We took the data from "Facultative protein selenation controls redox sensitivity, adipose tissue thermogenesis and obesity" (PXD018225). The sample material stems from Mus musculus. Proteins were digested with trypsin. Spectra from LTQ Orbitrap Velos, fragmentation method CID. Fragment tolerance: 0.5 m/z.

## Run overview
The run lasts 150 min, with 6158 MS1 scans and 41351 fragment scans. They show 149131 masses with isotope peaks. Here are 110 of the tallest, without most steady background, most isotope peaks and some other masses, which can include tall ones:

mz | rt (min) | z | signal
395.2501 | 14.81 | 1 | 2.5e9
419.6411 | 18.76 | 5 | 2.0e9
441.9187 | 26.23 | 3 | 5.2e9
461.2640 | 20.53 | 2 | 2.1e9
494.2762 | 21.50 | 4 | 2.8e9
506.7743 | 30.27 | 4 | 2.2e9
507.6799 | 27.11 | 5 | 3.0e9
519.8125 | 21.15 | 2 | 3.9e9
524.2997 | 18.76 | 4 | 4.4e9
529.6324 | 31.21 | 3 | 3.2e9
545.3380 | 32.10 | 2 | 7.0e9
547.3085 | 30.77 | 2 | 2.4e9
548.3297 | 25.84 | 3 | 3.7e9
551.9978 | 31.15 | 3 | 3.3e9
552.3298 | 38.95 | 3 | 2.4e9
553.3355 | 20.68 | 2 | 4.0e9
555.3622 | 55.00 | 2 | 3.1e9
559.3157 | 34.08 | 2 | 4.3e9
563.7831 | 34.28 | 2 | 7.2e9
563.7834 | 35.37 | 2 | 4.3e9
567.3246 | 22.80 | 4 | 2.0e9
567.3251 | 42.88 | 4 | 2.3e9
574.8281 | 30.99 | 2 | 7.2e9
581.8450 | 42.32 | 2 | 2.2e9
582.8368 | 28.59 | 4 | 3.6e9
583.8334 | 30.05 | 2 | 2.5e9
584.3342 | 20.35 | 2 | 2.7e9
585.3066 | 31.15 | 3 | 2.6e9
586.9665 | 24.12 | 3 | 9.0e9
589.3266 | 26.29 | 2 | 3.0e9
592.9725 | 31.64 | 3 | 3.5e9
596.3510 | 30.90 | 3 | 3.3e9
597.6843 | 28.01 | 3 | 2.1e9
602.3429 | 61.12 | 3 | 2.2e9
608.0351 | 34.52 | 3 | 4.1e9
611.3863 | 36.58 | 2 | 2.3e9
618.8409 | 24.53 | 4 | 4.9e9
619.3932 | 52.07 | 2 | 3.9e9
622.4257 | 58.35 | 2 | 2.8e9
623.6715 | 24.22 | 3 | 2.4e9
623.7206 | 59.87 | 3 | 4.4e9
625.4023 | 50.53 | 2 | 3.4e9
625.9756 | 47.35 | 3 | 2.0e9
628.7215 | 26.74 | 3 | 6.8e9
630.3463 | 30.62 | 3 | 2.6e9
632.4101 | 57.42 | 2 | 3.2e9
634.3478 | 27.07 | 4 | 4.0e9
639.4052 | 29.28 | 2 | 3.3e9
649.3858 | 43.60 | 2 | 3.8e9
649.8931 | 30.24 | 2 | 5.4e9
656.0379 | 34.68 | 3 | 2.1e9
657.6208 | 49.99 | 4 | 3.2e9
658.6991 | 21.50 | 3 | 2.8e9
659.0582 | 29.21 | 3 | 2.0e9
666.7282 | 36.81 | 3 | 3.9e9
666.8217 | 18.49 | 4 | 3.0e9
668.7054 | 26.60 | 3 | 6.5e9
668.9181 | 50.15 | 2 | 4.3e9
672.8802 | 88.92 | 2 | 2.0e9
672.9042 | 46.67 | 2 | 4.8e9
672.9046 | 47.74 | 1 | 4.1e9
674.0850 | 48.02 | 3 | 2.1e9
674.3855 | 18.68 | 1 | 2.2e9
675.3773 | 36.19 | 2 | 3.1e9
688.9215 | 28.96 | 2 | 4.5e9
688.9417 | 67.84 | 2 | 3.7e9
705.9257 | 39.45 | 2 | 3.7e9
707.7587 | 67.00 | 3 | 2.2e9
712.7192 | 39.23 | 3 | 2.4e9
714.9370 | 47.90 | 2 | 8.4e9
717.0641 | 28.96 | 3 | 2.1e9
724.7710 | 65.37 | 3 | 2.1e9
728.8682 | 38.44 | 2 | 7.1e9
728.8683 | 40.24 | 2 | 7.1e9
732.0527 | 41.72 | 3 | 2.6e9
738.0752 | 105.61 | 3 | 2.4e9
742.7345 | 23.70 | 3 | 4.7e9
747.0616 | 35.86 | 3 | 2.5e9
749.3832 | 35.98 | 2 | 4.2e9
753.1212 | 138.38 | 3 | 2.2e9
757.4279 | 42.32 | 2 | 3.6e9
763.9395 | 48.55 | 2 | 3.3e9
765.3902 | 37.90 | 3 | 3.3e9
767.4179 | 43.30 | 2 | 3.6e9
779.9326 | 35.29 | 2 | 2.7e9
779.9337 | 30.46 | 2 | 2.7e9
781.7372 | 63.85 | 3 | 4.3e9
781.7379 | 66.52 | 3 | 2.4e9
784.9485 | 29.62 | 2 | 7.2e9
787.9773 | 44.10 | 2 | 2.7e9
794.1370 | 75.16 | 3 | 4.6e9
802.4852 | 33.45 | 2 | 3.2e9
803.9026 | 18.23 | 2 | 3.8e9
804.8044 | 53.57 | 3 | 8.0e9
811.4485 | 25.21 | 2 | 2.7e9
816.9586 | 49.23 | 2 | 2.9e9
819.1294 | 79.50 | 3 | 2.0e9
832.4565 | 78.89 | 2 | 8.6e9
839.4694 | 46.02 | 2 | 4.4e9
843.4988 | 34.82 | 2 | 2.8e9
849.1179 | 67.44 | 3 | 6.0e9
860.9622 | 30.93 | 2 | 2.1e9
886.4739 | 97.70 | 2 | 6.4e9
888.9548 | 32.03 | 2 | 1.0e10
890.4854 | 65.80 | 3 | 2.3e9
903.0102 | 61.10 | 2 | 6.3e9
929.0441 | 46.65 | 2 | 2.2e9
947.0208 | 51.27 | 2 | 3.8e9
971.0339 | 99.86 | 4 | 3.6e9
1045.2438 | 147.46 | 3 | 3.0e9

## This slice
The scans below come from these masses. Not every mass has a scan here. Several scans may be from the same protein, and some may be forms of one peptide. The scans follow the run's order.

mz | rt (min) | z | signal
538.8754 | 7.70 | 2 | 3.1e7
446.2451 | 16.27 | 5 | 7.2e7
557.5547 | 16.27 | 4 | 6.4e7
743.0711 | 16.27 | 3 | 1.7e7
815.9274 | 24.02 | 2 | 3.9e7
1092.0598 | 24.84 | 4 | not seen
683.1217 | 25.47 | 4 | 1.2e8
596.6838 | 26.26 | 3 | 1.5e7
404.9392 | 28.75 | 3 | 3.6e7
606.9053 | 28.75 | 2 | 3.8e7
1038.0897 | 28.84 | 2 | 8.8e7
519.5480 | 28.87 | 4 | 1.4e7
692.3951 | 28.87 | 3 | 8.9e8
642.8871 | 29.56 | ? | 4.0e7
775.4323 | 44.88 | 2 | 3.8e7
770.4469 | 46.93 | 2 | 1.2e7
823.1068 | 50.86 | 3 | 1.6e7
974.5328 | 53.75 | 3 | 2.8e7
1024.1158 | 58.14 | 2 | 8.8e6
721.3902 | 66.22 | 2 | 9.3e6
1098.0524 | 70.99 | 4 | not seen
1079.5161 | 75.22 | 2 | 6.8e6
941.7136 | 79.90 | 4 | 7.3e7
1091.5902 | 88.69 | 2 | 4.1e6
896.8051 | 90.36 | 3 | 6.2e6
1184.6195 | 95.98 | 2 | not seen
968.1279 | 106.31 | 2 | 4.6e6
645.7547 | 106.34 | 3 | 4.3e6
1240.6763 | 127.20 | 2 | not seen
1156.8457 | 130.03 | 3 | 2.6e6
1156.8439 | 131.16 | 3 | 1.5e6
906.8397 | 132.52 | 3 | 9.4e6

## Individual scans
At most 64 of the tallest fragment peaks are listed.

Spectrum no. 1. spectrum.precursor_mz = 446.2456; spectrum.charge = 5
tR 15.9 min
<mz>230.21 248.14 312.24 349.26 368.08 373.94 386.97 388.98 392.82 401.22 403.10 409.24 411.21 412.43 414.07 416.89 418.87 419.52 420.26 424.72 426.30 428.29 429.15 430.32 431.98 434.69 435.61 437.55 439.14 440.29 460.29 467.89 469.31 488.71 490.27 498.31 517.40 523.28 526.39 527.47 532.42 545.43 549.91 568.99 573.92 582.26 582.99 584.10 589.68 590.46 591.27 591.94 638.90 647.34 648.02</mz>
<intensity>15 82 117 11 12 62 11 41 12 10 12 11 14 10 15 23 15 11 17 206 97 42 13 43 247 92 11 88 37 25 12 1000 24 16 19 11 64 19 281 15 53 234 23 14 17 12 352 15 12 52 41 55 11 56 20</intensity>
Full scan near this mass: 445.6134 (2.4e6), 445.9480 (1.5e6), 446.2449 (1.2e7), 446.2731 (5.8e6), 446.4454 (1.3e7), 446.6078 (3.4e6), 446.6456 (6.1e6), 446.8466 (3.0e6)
Best candidate: (+229.16)-GDHLLATNLEPQRPSHGR (90%)
Peaks accounted for: 467.89 y8++, 582.99 b9++, 526.39 b8++ or y14+++, 647.34 b10++, 532.42 y9++, 439.14 y4-NH3, 469.31 b7++

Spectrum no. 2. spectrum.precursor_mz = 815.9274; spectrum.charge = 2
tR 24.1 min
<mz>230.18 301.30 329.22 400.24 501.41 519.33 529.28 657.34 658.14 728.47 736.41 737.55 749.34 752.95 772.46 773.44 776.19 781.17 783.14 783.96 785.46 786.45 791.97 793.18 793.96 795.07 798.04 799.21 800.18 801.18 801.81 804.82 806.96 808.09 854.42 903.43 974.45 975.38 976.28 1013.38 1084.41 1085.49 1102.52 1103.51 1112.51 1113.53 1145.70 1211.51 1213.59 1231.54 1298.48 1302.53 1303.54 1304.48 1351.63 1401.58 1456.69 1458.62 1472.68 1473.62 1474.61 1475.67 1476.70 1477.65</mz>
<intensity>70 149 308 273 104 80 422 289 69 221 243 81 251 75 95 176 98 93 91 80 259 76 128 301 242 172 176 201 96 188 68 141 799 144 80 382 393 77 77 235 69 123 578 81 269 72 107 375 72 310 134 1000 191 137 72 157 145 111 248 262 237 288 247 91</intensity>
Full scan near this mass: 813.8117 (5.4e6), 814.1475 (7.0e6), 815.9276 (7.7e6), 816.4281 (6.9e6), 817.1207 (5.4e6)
Best candidate: (+229.16)-VAEQAGC(+125.05)VVSASR (99%)
Peaks accounted for: 1302.53 y12, 806.96 precursor-H2O++, 1102.52 y10, 529.28 b3, 974.45 y9, 903.43 y8, 1211.51 b9, 1231.54 y11, 329.22 b1, 657.34 b4, 400.24 b2, 1112.51 b8, 785.46 b6, 1013.38 b7, 728.47 b5, 1303.54 y12 13C, 301.30 a1, 1456.69 b12, 1298.48 b10, 1085.49 y10-NH3, 501.41 a3, 1103.51 y10 13C, 519.33 y5, 975.38 y9 13C, 786.45 b6 13C, 1351.63 b11-H2O, 1113.53 b8 13C, 1213.59 y11-H2O, 1084.41 y10-H2O

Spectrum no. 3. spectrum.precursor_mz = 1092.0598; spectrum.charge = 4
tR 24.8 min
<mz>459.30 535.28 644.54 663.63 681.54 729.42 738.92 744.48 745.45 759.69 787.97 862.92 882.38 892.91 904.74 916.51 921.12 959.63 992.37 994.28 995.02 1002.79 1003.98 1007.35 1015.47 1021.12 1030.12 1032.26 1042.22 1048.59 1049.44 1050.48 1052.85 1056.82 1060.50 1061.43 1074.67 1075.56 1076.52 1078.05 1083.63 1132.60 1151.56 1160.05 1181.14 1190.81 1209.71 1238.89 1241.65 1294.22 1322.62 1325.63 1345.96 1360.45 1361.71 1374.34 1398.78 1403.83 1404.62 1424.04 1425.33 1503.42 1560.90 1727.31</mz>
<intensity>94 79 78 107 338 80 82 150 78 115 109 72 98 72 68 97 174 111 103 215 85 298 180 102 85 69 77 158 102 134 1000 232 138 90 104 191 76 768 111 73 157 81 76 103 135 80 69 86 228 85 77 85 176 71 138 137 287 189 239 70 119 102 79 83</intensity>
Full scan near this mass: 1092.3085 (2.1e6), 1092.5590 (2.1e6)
Best candidate: (+229.16)-QK(+229.16)SDAEEDGVTGSQDEEDSK(+229.16)PK(+229.16)AEEDEILNR (90%)
Peaks accounted for: 681.54 b8++, 1241.65 b26+++, 1345.96 y19++, 1083.63 y25+++, 744.48 y15+++, 1361.71 b8, 1374.34 y20++, 759.69 b10++ or y6, 1160.05 b24+++, 459.30 b4++, 1132.60 b17++, 644.54 y5

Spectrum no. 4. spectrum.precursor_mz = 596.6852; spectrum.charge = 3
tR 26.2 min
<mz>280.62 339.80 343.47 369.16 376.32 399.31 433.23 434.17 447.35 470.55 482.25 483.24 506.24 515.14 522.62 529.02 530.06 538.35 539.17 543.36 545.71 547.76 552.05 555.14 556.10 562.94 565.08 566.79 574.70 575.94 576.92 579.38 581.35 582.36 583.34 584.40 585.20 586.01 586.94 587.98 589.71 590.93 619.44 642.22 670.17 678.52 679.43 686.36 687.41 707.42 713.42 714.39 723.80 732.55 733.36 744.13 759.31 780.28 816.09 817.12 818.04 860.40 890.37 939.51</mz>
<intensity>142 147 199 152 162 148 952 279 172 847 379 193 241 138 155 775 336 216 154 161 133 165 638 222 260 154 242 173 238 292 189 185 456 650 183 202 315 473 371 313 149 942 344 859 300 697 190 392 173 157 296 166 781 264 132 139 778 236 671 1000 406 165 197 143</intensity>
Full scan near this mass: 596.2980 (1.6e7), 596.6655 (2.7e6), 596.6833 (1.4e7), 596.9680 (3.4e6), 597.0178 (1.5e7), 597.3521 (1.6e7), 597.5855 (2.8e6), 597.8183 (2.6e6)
Best candidate: (+229.16)-SSRPASLQILYAPR (99%)
Peaks accounted for: 590.93 precursor-H2O+++, 642.22 b10++, 723.80 b11++, 759.31 b12++, 529.02 b8++, 619.44 y5, 585.20 b9++, 732.55 y6, 506.24 y4, 860.40 y7, 376.32 a2, 543.36 b3-NH3, 733.36 y6 13C

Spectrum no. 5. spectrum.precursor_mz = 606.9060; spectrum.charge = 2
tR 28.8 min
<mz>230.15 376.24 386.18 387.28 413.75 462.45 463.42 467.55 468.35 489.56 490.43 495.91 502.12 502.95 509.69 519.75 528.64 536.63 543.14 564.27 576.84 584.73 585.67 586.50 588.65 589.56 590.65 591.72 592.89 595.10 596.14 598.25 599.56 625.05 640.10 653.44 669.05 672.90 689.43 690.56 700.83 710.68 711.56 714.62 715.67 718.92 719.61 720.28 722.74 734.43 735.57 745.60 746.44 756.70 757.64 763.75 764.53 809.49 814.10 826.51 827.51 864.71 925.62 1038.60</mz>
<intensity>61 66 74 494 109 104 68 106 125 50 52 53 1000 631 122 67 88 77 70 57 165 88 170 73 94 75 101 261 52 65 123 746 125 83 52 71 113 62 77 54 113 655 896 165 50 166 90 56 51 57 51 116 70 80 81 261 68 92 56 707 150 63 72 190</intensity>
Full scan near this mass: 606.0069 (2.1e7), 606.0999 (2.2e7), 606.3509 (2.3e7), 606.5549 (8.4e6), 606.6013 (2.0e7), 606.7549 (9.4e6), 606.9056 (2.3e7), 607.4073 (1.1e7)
Best candidate: (+229.16)-RLIVDVIR (99%)
Peaks accounted for: 502.12 y4, 711.56 b4, 598.25 precursor-H2O++, 826.51 b5, 387.28 y3, 1038.60 b7, 714.62 y6, 809.49 b5-NH3 or y7-H2O, 386.18 b1, 925.62 b6, 715.67 y6 13C

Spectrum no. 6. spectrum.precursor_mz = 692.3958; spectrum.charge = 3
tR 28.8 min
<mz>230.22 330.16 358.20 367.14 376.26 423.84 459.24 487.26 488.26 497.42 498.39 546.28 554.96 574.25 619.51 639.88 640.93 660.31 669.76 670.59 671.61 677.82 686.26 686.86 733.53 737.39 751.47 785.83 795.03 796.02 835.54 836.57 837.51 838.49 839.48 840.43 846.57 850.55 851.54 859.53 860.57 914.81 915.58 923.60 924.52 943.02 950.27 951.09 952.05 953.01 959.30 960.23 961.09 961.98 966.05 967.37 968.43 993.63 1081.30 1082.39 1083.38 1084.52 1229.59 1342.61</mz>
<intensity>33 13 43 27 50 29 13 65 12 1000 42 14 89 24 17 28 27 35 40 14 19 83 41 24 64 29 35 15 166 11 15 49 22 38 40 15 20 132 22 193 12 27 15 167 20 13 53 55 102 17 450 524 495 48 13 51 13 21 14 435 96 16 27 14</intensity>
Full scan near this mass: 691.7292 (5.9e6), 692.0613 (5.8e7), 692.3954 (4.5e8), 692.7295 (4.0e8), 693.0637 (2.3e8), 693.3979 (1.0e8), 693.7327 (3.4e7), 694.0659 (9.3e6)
Best candidate: (+229.16)-QESYTEDFIK(+229.16)K(+229.16) (99%)
Peaks accounted for: 497.42 y4++, 1082.39 b7, 859.53 y10++, 795.03 y9++, 850.55 b10++, 1083.38 b7 13C, 554.96 y5++, 487.26 b2, 733.53 y2, 967.37 b6, 376.26 y1, 669.76 y7++, 838.49 b5, 751.47 y8++, 737.39 b4, 423.84 y3++, 1229.59 b8, 574.25 b3, 993.63 y4, 1342.61 b9, 968.43 b6 13C, 488.26 b2 13C

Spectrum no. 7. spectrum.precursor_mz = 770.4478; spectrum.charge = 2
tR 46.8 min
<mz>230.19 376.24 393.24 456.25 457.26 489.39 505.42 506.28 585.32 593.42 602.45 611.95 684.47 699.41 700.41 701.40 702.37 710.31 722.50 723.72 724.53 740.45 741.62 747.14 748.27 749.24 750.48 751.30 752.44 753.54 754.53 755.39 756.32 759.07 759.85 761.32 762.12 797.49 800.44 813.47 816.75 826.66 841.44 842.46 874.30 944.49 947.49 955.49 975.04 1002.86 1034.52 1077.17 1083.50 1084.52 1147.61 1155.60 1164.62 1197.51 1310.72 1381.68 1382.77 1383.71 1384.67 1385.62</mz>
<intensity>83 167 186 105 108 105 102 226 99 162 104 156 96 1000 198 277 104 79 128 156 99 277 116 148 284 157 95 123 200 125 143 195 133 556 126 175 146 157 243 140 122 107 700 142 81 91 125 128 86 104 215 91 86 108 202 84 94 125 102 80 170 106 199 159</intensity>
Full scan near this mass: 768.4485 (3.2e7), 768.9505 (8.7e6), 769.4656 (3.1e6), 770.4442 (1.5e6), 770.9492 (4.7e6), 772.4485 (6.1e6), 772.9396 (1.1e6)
Best candidate: (+229.16)-YLSFTPPEK(+229.16) (99%)
Peaks accounted for: 699.41 y4, 841.44 b5, 740.45 b4, 800.44 y5, 506.28 b2, 1034.52 y7, 1147.61 y8, 700.41 y4 13C, 393.24 b1, 761.32 precursor-H2O++, 376.24 y1, 593.42 b3, 842.46 b5 13C, 813.47 a5, 947.49 y6, 741.62 b4 13C, 602.45 y3, 505.42 y2, 585.32 y3-NH3, 1164.62 b8

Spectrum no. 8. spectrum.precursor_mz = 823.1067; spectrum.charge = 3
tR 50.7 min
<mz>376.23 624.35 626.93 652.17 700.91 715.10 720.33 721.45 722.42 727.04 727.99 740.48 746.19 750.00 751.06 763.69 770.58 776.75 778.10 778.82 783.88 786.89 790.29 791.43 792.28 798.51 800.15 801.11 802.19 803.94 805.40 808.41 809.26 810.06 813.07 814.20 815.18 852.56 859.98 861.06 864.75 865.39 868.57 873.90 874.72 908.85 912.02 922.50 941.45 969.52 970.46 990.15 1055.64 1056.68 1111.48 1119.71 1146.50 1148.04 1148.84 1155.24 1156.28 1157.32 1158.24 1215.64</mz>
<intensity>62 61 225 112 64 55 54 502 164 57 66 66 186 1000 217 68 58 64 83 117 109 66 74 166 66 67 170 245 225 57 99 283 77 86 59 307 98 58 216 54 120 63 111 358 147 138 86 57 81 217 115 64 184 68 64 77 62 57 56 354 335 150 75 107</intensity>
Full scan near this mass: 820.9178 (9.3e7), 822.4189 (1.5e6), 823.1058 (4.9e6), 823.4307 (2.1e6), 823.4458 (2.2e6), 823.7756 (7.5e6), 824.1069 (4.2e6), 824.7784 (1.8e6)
Best candidate: (+229.16)-QMYGK(+229.16)GEMDTFPTFK(+229.16) (99%)
Peaks accounted for: 750.00 b9++, 721.45 y4, 873.90 b11++, 626.93 b7++, 969.52 y6, 1055.64 y14++, 791.43 b10-H2O++, 722.42 y4 13C, 908.85 y12++, 970.46 y6 13C, 652.17 b3, 868.57 y5, 1215.64 y8, 990.15 y13++, 376.23 y1, 922.50 b12++

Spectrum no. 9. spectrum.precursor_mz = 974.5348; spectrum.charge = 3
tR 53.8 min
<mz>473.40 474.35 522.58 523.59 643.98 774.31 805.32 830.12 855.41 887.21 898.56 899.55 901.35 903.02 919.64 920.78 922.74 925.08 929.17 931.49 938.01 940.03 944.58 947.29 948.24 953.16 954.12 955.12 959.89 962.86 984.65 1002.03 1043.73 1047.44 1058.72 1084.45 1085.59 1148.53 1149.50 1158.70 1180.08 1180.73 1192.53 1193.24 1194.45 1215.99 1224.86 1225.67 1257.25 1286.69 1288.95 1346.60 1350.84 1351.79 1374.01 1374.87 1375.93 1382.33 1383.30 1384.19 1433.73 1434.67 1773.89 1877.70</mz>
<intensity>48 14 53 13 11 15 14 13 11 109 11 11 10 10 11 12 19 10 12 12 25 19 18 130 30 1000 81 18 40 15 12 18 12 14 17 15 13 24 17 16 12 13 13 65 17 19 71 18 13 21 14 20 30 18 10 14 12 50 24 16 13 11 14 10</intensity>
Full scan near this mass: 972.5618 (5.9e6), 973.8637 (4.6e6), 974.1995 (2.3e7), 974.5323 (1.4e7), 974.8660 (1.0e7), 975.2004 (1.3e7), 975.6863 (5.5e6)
Best candidate: no peptide assigned

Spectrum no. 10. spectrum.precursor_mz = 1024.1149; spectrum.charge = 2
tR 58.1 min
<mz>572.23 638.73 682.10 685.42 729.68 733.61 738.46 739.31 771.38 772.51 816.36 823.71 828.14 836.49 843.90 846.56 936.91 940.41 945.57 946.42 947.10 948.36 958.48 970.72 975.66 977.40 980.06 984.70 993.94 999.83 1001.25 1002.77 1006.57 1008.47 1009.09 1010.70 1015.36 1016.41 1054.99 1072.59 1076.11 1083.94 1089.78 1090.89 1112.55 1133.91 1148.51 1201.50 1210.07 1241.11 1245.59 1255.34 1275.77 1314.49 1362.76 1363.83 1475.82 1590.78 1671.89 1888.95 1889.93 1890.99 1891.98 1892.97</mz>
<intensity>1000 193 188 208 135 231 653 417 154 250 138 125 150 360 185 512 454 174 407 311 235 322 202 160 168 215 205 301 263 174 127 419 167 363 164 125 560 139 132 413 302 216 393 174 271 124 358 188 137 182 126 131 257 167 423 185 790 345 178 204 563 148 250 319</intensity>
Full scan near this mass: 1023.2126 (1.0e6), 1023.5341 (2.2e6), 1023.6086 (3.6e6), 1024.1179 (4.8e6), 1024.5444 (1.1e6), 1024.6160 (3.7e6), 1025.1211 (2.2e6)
Best candidate: (+229.16)-NLDLSWNELK(+229.16)K(+229.16) (99%)
Peaks accounted for: 572.23 b3, 1475.82 y8, 738.46 y8++, 1015.36 precursor-H2O++, 846.56 y3, 1362.76 y7, 1072.59 b7, 1089.78 y5, 836.49 b10++, 1590.78 y9, 1275.77 y6, 772.51 b5, 733.61 y2, 685.42 b4, 958.48 b6, 682.10 y7++, 1201.50 b8, 1363.83 y7 13C, 1671.89 b10, 940.41 b6-H2O, 1090.89 y5 13C, 975.66 y4

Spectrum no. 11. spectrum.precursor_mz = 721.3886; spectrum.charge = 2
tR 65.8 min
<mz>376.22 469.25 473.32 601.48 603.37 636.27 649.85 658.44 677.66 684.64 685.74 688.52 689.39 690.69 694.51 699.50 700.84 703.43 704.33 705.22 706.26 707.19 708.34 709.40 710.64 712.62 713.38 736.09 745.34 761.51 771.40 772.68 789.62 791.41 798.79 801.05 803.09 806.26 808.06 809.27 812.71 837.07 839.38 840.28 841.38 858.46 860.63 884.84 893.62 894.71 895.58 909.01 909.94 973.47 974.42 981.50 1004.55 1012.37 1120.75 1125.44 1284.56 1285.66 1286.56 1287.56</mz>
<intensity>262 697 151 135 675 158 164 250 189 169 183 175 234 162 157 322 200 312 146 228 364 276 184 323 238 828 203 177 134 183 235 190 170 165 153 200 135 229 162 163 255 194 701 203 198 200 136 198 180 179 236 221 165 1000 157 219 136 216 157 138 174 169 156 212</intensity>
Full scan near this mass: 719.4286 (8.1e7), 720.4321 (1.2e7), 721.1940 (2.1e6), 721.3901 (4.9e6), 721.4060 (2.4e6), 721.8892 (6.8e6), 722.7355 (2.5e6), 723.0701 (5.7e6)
Best candidate: (+229.16)-SIGNGISDFFR (99%)
Peaks accounted for: 973.47 b8, 712.62 precursor-H2O++, 469.25 y3, 658.44 b5, 771.40 b6, 1012.37 y9, 858.46 b7, 974.42 b8 13C, 1125.44 y10

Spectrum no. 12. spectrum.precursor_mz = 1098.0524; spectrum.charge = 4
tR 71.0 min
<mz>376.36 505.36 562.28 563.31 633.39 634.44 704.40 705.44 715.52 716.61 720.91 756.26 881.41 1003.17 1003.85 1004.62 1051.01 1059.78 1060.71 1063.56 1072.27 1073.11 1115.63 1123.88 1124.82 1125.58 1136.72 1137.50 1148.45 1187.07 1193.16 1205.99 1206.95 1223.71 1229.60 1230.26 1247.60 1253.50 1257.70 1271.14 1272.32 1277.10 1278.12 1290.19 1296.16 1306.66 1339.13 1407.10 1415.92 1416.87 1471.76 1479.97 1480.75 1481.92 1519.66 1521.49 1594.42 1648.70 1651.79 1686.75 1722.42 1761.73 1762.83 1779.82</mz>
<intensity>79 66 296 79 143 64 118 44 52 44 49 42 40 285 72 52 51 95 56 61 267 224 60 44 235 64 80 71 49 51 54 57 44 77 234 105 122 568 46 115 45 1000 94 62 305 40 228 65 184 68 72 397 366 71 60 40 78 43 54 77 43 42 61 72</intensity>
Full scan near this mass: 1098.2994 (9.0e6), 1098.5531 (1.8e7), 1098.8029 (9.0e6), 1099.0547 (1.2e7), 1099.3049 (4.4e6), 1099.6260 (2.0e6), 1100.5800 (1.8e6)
Best candidate: (+42.01)-SQDTEVDMK(+229.16)DVELNELEPEK(+229.16)QPMNAADGAAAGEK(+229.16) (99%)
Peaks accounted for: 1277.10 b31+++, 1479.97 b21++, 562.28 y3, 1003.17 b15++, 1072.27 y17++, 1229.60 b29+++, 1339.13 b33+++, 1415.92 b20++, 633.39 y4, 704.40 y5, 1230.26 y28+++, 1059.78 b16++, 1136.72 y18++, 563.31 y3 13C, 376.36 y1, 505.36 y2, 634.44 y4 13C, 1519.66 b11, 1193.16 y19++, 1257.70 y20++, 705.44 y5 13C, 1648.70 b12, 1761.73 b13, 881.41 b13++

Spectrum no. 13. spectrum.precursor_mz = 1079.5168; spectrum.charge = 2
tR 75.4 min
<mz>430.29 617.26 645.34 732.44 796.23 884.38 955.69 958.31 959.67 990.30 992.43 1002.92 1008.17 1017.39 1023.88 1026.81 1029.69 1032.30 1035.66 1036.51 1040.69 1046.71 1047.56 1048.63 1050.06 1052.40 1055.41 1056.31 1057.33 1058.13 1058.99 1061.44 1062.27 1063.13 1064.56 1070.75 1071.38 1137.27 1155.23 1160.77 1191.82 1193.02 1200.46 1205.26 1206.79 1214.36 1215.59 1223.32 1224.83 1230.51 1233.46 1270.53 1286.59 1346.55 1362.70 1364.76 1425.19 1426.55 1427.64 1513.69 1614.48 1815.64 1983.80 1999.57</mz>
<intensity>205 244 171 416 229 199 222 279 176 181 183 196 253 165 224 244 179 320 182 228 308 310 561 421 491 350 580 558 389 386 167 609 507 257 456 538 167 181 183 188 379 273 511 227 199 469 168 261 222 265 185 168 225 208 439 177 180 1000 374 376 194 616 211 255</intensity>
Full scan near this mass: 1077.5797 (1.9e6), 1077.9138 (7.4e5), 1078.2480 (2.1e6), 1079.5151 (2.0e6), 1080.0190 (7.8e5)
Best candidate: unknown

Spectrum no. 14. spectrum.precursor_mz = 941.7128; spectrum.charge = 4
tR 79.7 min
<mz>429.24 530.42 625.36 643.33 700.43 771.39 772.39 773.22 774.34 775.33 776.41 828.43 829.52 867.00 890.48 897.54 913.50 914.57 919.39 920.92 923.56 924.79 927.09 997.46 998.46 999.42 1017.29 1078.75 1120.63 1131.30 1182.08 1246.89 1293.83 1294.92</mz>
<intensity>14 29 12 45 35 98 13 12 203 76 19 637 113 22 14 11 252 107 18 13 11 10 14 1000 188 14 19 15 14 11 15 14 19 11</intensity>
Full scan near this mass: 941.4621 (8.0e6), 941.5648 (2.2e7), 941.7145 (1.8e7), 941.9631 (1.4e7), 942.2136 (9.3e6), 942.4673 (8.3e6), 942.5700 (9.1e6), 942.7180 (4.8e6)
Best candidate: (+229.16)-GGGEEDPREDEEEEEDELLRAPPLLPLDTQR selected as M+1 (70%)
Peaks accounted for: 997.46 y25+++, 774.34 b6, 775.33 b6 13C, 530.42 b4, 867.00 y15++

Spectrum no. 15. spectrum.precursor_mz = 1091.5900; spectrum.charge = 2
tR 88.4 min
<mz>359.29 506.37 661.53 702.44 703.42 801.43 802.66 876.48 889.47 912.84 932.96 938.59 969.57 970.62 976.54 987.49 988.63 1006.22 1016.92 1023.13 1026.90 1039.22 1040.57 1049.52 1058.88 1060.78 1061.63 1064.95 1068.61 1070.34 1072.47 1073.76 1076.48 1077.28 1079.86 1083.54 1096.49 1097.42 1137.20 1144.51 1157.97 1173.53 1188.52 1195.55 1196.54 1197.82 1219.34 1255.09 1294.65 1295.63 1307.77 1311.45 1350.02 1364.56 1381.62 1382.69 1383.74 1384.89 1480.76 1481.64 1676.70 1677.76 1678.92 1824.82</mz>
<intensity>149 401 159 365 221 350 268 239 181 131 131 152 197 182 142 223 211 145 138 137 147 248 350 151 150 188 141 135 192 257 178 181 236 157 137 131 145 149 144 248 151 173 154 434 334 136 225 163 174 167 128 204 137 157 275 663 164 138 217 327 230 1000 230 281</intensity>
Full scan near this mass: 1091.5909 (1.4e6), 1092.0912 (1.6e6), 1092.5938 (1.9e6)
Best candidate: (+229.16)-EFPVVSVVGYTNC(+125.05)GK(+229.16) (99%)
Peaks accounted for: 1195.55 y8, 506.37 b2, 702.44 b4, 801.43 b5, 1196.54 y8 13C, 1381.62 y10, 876.48 y5, 1676.70 y13, 987.49 b7, 1480.76 y11, 969.57 b7-H2O, 1068.61 b8-H2O, 1294.65 y9, 1295.63 y9 13C, 661.53 y3, 1364.56 y10-NH3, 359.29 b1 or y1-NH3, 1096.49 y7

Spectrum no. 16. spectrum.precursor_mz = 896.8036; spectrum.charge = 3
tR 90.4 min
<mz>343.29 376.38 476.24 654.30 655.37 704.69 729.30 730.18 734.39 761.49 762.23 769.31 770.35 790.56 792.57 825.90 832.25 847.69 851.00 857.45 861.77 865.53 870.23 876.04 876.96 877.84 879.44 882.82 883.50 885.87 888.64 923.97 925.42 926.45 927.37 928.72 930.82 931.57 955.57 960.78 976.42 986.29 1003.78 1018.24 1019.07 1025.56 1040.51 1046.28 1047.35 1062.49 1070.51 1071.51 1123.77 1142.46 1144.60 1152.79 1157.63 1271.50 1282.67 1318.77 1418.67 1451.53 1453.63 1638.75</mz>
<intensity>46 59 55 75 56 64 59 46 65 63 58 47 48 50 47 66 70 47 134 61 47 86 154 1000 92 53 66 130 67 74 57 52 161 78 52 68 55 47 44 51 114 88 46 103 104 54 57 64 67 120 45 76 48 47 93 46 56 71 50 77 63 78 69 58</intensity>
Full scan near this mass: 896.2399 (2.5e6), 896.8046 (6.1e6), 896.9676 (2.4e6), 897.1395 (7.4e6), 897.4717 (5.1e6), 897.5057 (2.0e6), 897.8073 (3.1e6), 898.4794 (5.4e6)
Best candidate: (+229.16)-M(+15.99)K(+229.16)EALSSWLQDGVDGFQFR (98%)
Peaks accounted for: 925.42 y8, 882.82 b11++, 1018.24 b14++, 926.45 y8 13C, 654.30 y5, 1040.51 y9, 960.78 b13++, 769.31 y6

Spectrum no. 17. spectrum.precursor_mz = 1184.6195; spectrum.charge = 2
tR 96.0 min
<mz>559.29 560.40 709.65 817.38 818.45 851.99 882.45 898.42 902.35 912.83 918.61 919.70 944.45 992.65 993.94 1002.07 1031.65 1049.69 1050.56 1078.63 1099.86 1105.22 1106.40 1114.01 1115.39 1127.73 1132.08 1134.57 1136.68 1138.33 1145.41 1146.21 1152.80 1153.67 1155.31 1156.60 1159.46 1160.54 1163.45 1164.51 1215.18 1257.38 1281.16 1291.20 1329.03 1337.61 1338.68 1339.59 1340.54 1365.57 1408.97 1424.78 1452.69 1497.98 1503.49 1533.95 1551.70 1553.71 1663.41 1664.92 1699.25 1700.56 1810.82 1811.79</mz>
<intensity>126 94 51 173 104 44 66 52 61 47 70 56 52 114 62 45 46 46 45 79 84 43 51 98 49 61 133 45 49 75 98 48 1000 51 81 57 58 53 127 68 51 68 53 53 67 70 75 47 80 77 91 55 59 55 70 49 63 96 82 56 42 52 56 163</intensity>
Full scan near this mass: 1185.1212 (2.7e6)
Best candidate: (+229.16)-LTDFGFC(+125.05)AQITPEQSK(+229.16) (90%)
Peaks accounted for: 817.38 y5, 559.29 b3, 818.45 y5 13C, 918.61 y6, 1337.61 b9, 882.45 a6, 1551.70 b11, 1031.65 y7

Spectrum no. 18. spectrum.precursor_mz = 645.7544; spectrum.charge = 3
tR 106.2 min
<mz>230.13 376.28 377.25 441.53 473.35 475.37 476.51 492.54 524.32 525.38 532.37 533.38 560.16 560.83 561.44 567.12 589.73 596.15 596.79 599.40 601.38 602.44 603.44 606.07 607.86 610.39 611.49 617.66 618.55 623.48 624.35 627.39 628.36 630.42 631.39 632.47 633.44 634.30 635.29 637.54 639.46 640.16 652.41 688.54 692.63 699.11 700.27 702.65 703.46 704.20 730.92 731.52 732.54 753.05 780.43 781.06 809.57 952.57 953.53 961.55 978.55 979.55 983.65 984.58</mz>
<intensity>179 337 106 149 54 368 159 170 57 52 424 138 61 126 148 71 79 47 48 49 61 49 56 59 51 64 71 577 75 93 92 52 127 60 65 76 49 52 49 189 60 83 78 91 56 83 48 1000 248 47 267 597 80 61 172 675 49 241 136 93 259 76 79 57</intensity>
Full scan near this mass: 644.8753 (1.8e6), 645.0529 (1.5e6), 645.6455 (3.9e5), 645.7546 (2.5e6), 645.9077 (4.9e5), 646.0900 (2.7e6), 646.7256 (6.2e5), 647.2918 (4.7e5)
Best candidate: (+229.16)-VPLLTAGAPALGIGVK(+229.16) (99%)
Peaks accounted for: 702.65 b13++, 617.66 b11++, 532.37 y3, 475.37 y2, 376.28 y1, 730.92 b14++, 952.57 b8, 780.43 b15++, 492.54 y8++, 476.51 y2 13C, 441.53 b7++, 533.38 y3 13C, 953.53 b8 13C, 628.36 y4-NH3, 560.83 b10++, 377.25 y1 13C, 699.11 y13++, 983.65 y8, 652.41 b4, 984.58 y8 13C

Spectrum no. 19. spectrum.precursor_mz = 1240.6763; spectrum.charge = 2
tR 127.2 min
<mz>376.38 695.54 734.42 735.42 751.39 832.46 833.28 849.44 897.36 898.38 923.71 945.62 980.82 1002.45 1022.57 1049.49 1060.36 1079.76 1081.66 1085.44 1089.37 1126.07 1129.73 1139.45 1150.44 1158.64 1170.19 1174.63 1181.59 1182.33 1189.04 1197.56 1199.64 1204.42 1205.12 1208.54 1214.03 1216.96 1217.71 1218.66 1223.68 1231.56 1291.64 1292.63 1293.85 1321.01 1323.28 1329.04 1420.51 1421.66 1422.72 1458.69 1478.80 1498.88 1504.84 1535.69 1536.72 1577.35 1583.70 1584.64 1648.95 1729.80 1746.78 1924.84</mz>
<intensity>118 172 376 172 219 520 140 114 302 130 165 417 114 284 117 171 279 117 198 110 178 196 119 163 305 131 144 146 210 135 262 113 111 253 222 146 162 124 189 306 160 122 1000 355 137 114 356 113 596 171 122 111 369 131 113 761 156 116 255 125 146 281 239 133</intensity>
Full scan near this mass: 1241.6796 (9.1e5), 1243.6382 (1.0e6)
Best candidate: (+229.16)-NVIFEIGPTEEVGDFEVK(+229.16) (90%)
Peaks accounted for: 1535.69 y12, 832.46 b5, 945.62 b6, 734.42 y4-NH3, 1478.80 y11, 1002.45 b7, 1729.80 b14, 751.39 y4, 1081.66 b8-H2O, 735.42 y4-NH3 13C, 1536.72 y12 13C, 1648.95 y13, 833.28 b5 13C, 1924.84 y15, 1231.56 precursor-H2O++, 1022.57 y7, 849.44 y5-NH3, 1458.69 b11

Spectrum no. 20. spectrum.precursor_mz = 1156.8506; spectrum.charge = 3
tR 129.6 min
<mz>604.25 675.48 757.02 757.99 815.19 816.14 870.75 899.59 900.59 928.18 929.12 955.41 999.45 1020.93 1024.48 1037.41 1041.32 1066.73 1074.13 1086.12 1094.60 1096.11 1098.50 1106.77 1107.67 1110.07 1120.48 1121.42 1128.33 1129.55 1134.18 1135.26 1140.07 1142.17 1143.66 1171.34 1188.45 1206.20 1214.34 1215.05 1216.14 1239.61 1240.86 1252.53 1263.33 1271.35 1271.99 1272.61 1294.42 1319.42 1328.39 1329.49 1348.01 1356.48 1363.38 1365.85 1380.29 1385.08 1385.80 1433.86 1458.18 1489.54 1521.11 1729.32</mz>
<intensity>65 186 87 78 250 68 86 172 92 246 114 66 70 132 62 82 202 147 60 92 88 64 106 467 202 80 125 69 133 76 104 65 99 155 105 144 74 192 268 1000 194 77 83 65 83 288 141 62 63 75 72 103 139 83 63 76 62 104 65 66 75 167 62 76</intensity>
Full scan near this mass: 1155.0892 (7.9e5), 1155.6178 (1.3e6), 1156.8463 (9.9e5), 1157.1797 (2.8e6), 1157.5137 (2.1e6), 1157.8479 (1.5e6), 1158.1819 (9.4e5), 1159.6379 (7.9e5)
Best candidate: C(+125.05)EDC(+125.05)GGLLSEGDNQGC(+125.05)YPLDGHILC(+125.05)K(+229.16) (99%)
Peaks accounted for: 1215.05 y18++, 1106.77 y16++, 1271.35 y19++, 815.19 b6, 928.18 b7, 1041.32 b8, 675.48 y9++, 899.59 y12++, 1171.34 y17++, 1128.33 b9, 1020.93 y14++, 929.12 b7 13C, 1385.08 y22++, 757.02 y10++, 1356.48 y21++, 999.45 y23+++, 816.14 b6 13C, 604.25 y2, 1252.53 y8, 1024.48 y6

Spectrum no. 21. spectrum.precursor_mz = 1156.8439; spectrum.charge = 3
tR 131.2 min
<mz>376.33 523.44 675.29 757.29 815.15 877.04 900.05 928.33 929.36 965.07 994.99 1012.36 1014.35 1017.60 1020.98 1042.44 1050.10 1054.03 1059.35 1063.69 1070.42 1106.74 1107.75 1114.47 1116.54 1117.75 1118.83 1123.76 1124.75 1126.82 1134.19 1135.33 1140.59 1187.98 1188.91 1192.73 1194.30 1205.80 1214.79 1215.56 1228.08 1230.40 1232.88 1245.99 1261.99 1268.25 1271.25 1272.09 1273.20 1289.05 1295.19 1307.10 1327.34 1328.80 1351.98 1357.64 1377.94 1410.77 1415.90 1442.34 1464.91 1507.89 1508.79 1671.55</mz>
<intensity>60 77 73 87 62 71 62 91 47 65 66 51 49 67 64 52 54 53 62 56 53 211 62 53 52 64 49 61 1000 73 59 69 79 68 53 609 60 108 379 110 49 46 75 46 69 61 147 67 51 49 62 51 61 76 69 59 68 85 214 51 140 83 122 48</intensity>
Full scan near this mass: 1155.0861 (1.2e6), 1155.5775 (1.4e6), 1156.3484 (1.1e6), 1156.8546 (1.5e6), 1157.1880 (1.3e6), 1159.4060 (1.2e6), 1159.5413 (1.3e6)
Same precursor as scan 20, but 2 min later. Recurring here: that scan's b6, b7, y10++, y16++, y18++ and y19++.
Best candidate: C(+125.05)EDC(+125.05)GGLLSEGDNQGC(+125.05)YPLDGHILC(+125.05)K(+229.16) (90%)
Peaks accounted for: 1214.79 y18++, 1106.74 y16++, 1271.25 y19++, 1205.80 y18-H2O++, 928.33 b7, 757.29 y10++, 815.15 b6, 376.33 y1, 1671.55 b14, 929.36 b7 13C

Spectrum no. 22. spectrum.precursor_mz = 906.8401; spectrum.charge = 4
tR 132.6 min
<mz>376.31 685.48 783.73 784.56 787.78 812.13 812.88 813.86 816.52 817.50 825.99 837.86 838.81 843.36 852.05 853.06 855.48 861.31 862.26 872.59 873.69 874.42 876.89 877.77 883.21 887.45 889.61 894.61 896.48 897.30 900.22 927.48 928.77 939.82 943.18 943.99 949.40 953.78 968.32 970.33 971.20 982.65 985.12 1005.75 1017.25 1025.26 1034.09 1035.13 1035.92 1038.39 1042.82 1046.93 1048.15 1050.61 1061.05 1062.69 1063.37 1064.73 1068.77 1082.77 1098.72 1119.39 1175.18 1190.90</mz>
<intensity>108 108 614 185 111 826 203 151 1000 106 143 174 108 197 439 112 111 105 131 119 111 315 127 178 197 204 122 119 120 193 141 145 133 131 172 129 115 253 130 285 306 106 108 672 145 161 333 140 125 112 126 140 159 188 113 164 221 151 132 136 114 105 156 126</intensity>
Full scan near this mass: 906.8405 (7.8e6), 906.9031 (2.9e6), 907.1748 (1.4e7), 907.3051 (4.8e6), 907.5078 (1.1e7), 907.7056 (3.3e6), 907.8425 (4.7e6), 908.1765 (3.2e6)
Best candidate: unknown

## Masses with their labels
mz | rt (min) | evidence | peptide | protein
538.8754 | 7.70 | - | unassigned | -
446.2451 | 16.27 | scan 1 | (+229.16)-GDHLLATNLEPQRPSHGR | Siglec1
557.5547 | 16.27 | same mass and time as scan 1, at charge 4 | (+229.16)-GDHLLATNLEPQRPSHGR | Siglec1
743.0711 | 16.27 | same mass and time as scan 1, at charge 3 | (+229.16)-GDHLLATNLEPQRPSHGR | Siglec1
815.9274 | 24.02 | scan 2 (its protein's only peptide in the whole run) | (+229.16)-VAEQAGC(+125.05)VVSASR | Tysnd1 (rests on one peptide)
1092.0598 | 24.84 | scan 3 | (+229.16)-QK(+229.16)SDAEEDGVTGSQDEEDSK(+229.16)PK(+229.16)AEEDEILNR | Canx
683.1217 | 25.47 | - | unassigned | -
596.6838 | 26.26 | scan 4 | (+229.16)-SSRPASLQILYAPR | Siglec1
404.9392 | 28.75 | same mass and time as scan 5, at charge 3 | (+229.16)-RLIVDVIR | Iqgap1
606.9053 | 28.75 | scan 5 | (+229.16)-RLIVDVIR | Iqgap1
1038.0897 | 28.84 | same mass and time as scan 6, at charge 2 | (+229.16)-QESYTEDFIK(+229.16)K(+229.16) | Mrps9
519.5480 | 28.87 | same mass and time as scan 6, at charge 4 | (+229.16)-QESYTEDFIK(+229.16)K(+229.16) | Mrps9
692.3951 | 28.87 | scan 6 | (+229.16)-QESYTEDFIK(+229.16)K(+229.16) | Mrps9
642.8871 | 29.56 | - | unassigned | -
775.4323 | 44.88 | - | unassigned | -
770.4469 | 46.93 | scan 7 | (+229.16)-YLSFTPPEK(+229.16) | Pak2
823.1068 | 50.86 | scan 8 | (+229.16)-QMYGK(+229.16)GEMDTFPTFK(+229.16) | Atp5pf
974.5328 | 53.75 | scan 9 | unassigned | -
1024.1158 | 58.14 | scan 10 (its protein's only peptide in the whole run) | (+229.16)-NLDLSWNELK(+229.16)K(+229.16) | Nup160 (rests on one peptide)
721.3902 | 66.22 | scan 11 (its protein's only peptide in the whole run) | (+229.16)-SIGNGISDFFR | Vps13b (rests on one peptide)
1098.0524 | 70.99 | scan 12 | (+42.01)-SQDTEVDMK(+229.16)DVELNELEPEK(+229.16)QPMNAADGAAAGEK(+229.16) | Slc3a2
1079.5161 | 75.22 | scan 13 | unassigned | -
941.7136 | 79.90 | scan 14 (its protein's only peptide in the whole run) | (+229.16)-GGGEEDPREDEEEEEDELLRAPPLLPLDTQR selected as M+1 (uncertain) | Gtpbp6, if the peptide is right (rests on one peptide)
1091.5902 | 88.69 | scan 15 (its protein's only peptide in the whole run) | (+229.16)-EFPVVSVVGYTNC(+125.05)GK(+229.16) | Gtpbp6 (rests on one peptide)
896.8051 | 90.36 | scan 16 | (+229.16)-M(+15.99)K(+229.16)EALSSWLQDGVDGFQFR | Slc3a2
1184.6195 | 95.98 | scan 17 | (+229.16)-LTDFGFC(+125.05)AQITPEQSK(+229.16) | Pak2 (or a close relative)
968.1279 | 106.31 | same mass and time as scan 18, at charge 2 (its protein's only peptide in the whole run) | (+229.16)-VPLLTAGAPALGIGVK(+229.16) | Npr1 (rests on one peptide)
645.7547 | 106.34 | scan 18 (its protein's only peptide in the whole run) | (+229.16)-VPLLTAGAPALGIGVK(+229.16) | Npr1 (rests on one peptide)
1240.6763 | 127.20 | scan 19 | (+229.16)-NVIFEIGPTEEVGDFEVK(+229.16) | Iqgap1
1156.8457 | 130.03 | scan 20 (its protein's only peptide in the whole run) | C(+125.05)EDC(+125.05)GGLLSEGDNQGC(+125.05)YPLDGHILC(+125.05)K(+229.16) | Lpp (rests on one peptide)
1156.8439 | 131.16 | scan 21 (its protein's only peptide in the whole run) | C(+125.05)EDC(+125.05)GGLLSEGDNQGC(+125.05)YPLDGHILC(+125.05)K(+229.16) | Lpp (rests on one peptide)
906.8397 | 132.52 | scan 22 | unassigned | -

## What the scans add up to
- Scans 1 and 4: 2 peptides of Sialoadhesin (Siglec1, Q62230). These scans cover residues 828-845 and 1330-1343 of its 1695 residues.
- Scans 5 and 19: 2 peptides of Ras GTPase-activating-like protein IQGAP1 (Iqgap1, Q9JKF1). These scans cover residues 1390-1397 and 1587-1604 of its 1657 residues.
- Scans 7 and 17: 2 peptides of Serine/threonine-protein kinase PAK 2 (Pak2, Q8CIN4). These scans cover residues 139-147 and 384-399 of its 524 residues. 1 of the peptides could also come from a close relative.
- Scans 12 and 16: 2 peptides of Amino acid transporter heavy chain SLC3A2 (Slc3a2, P10852). These scans cover residues 2-35 and 224-242 of its 526 residues.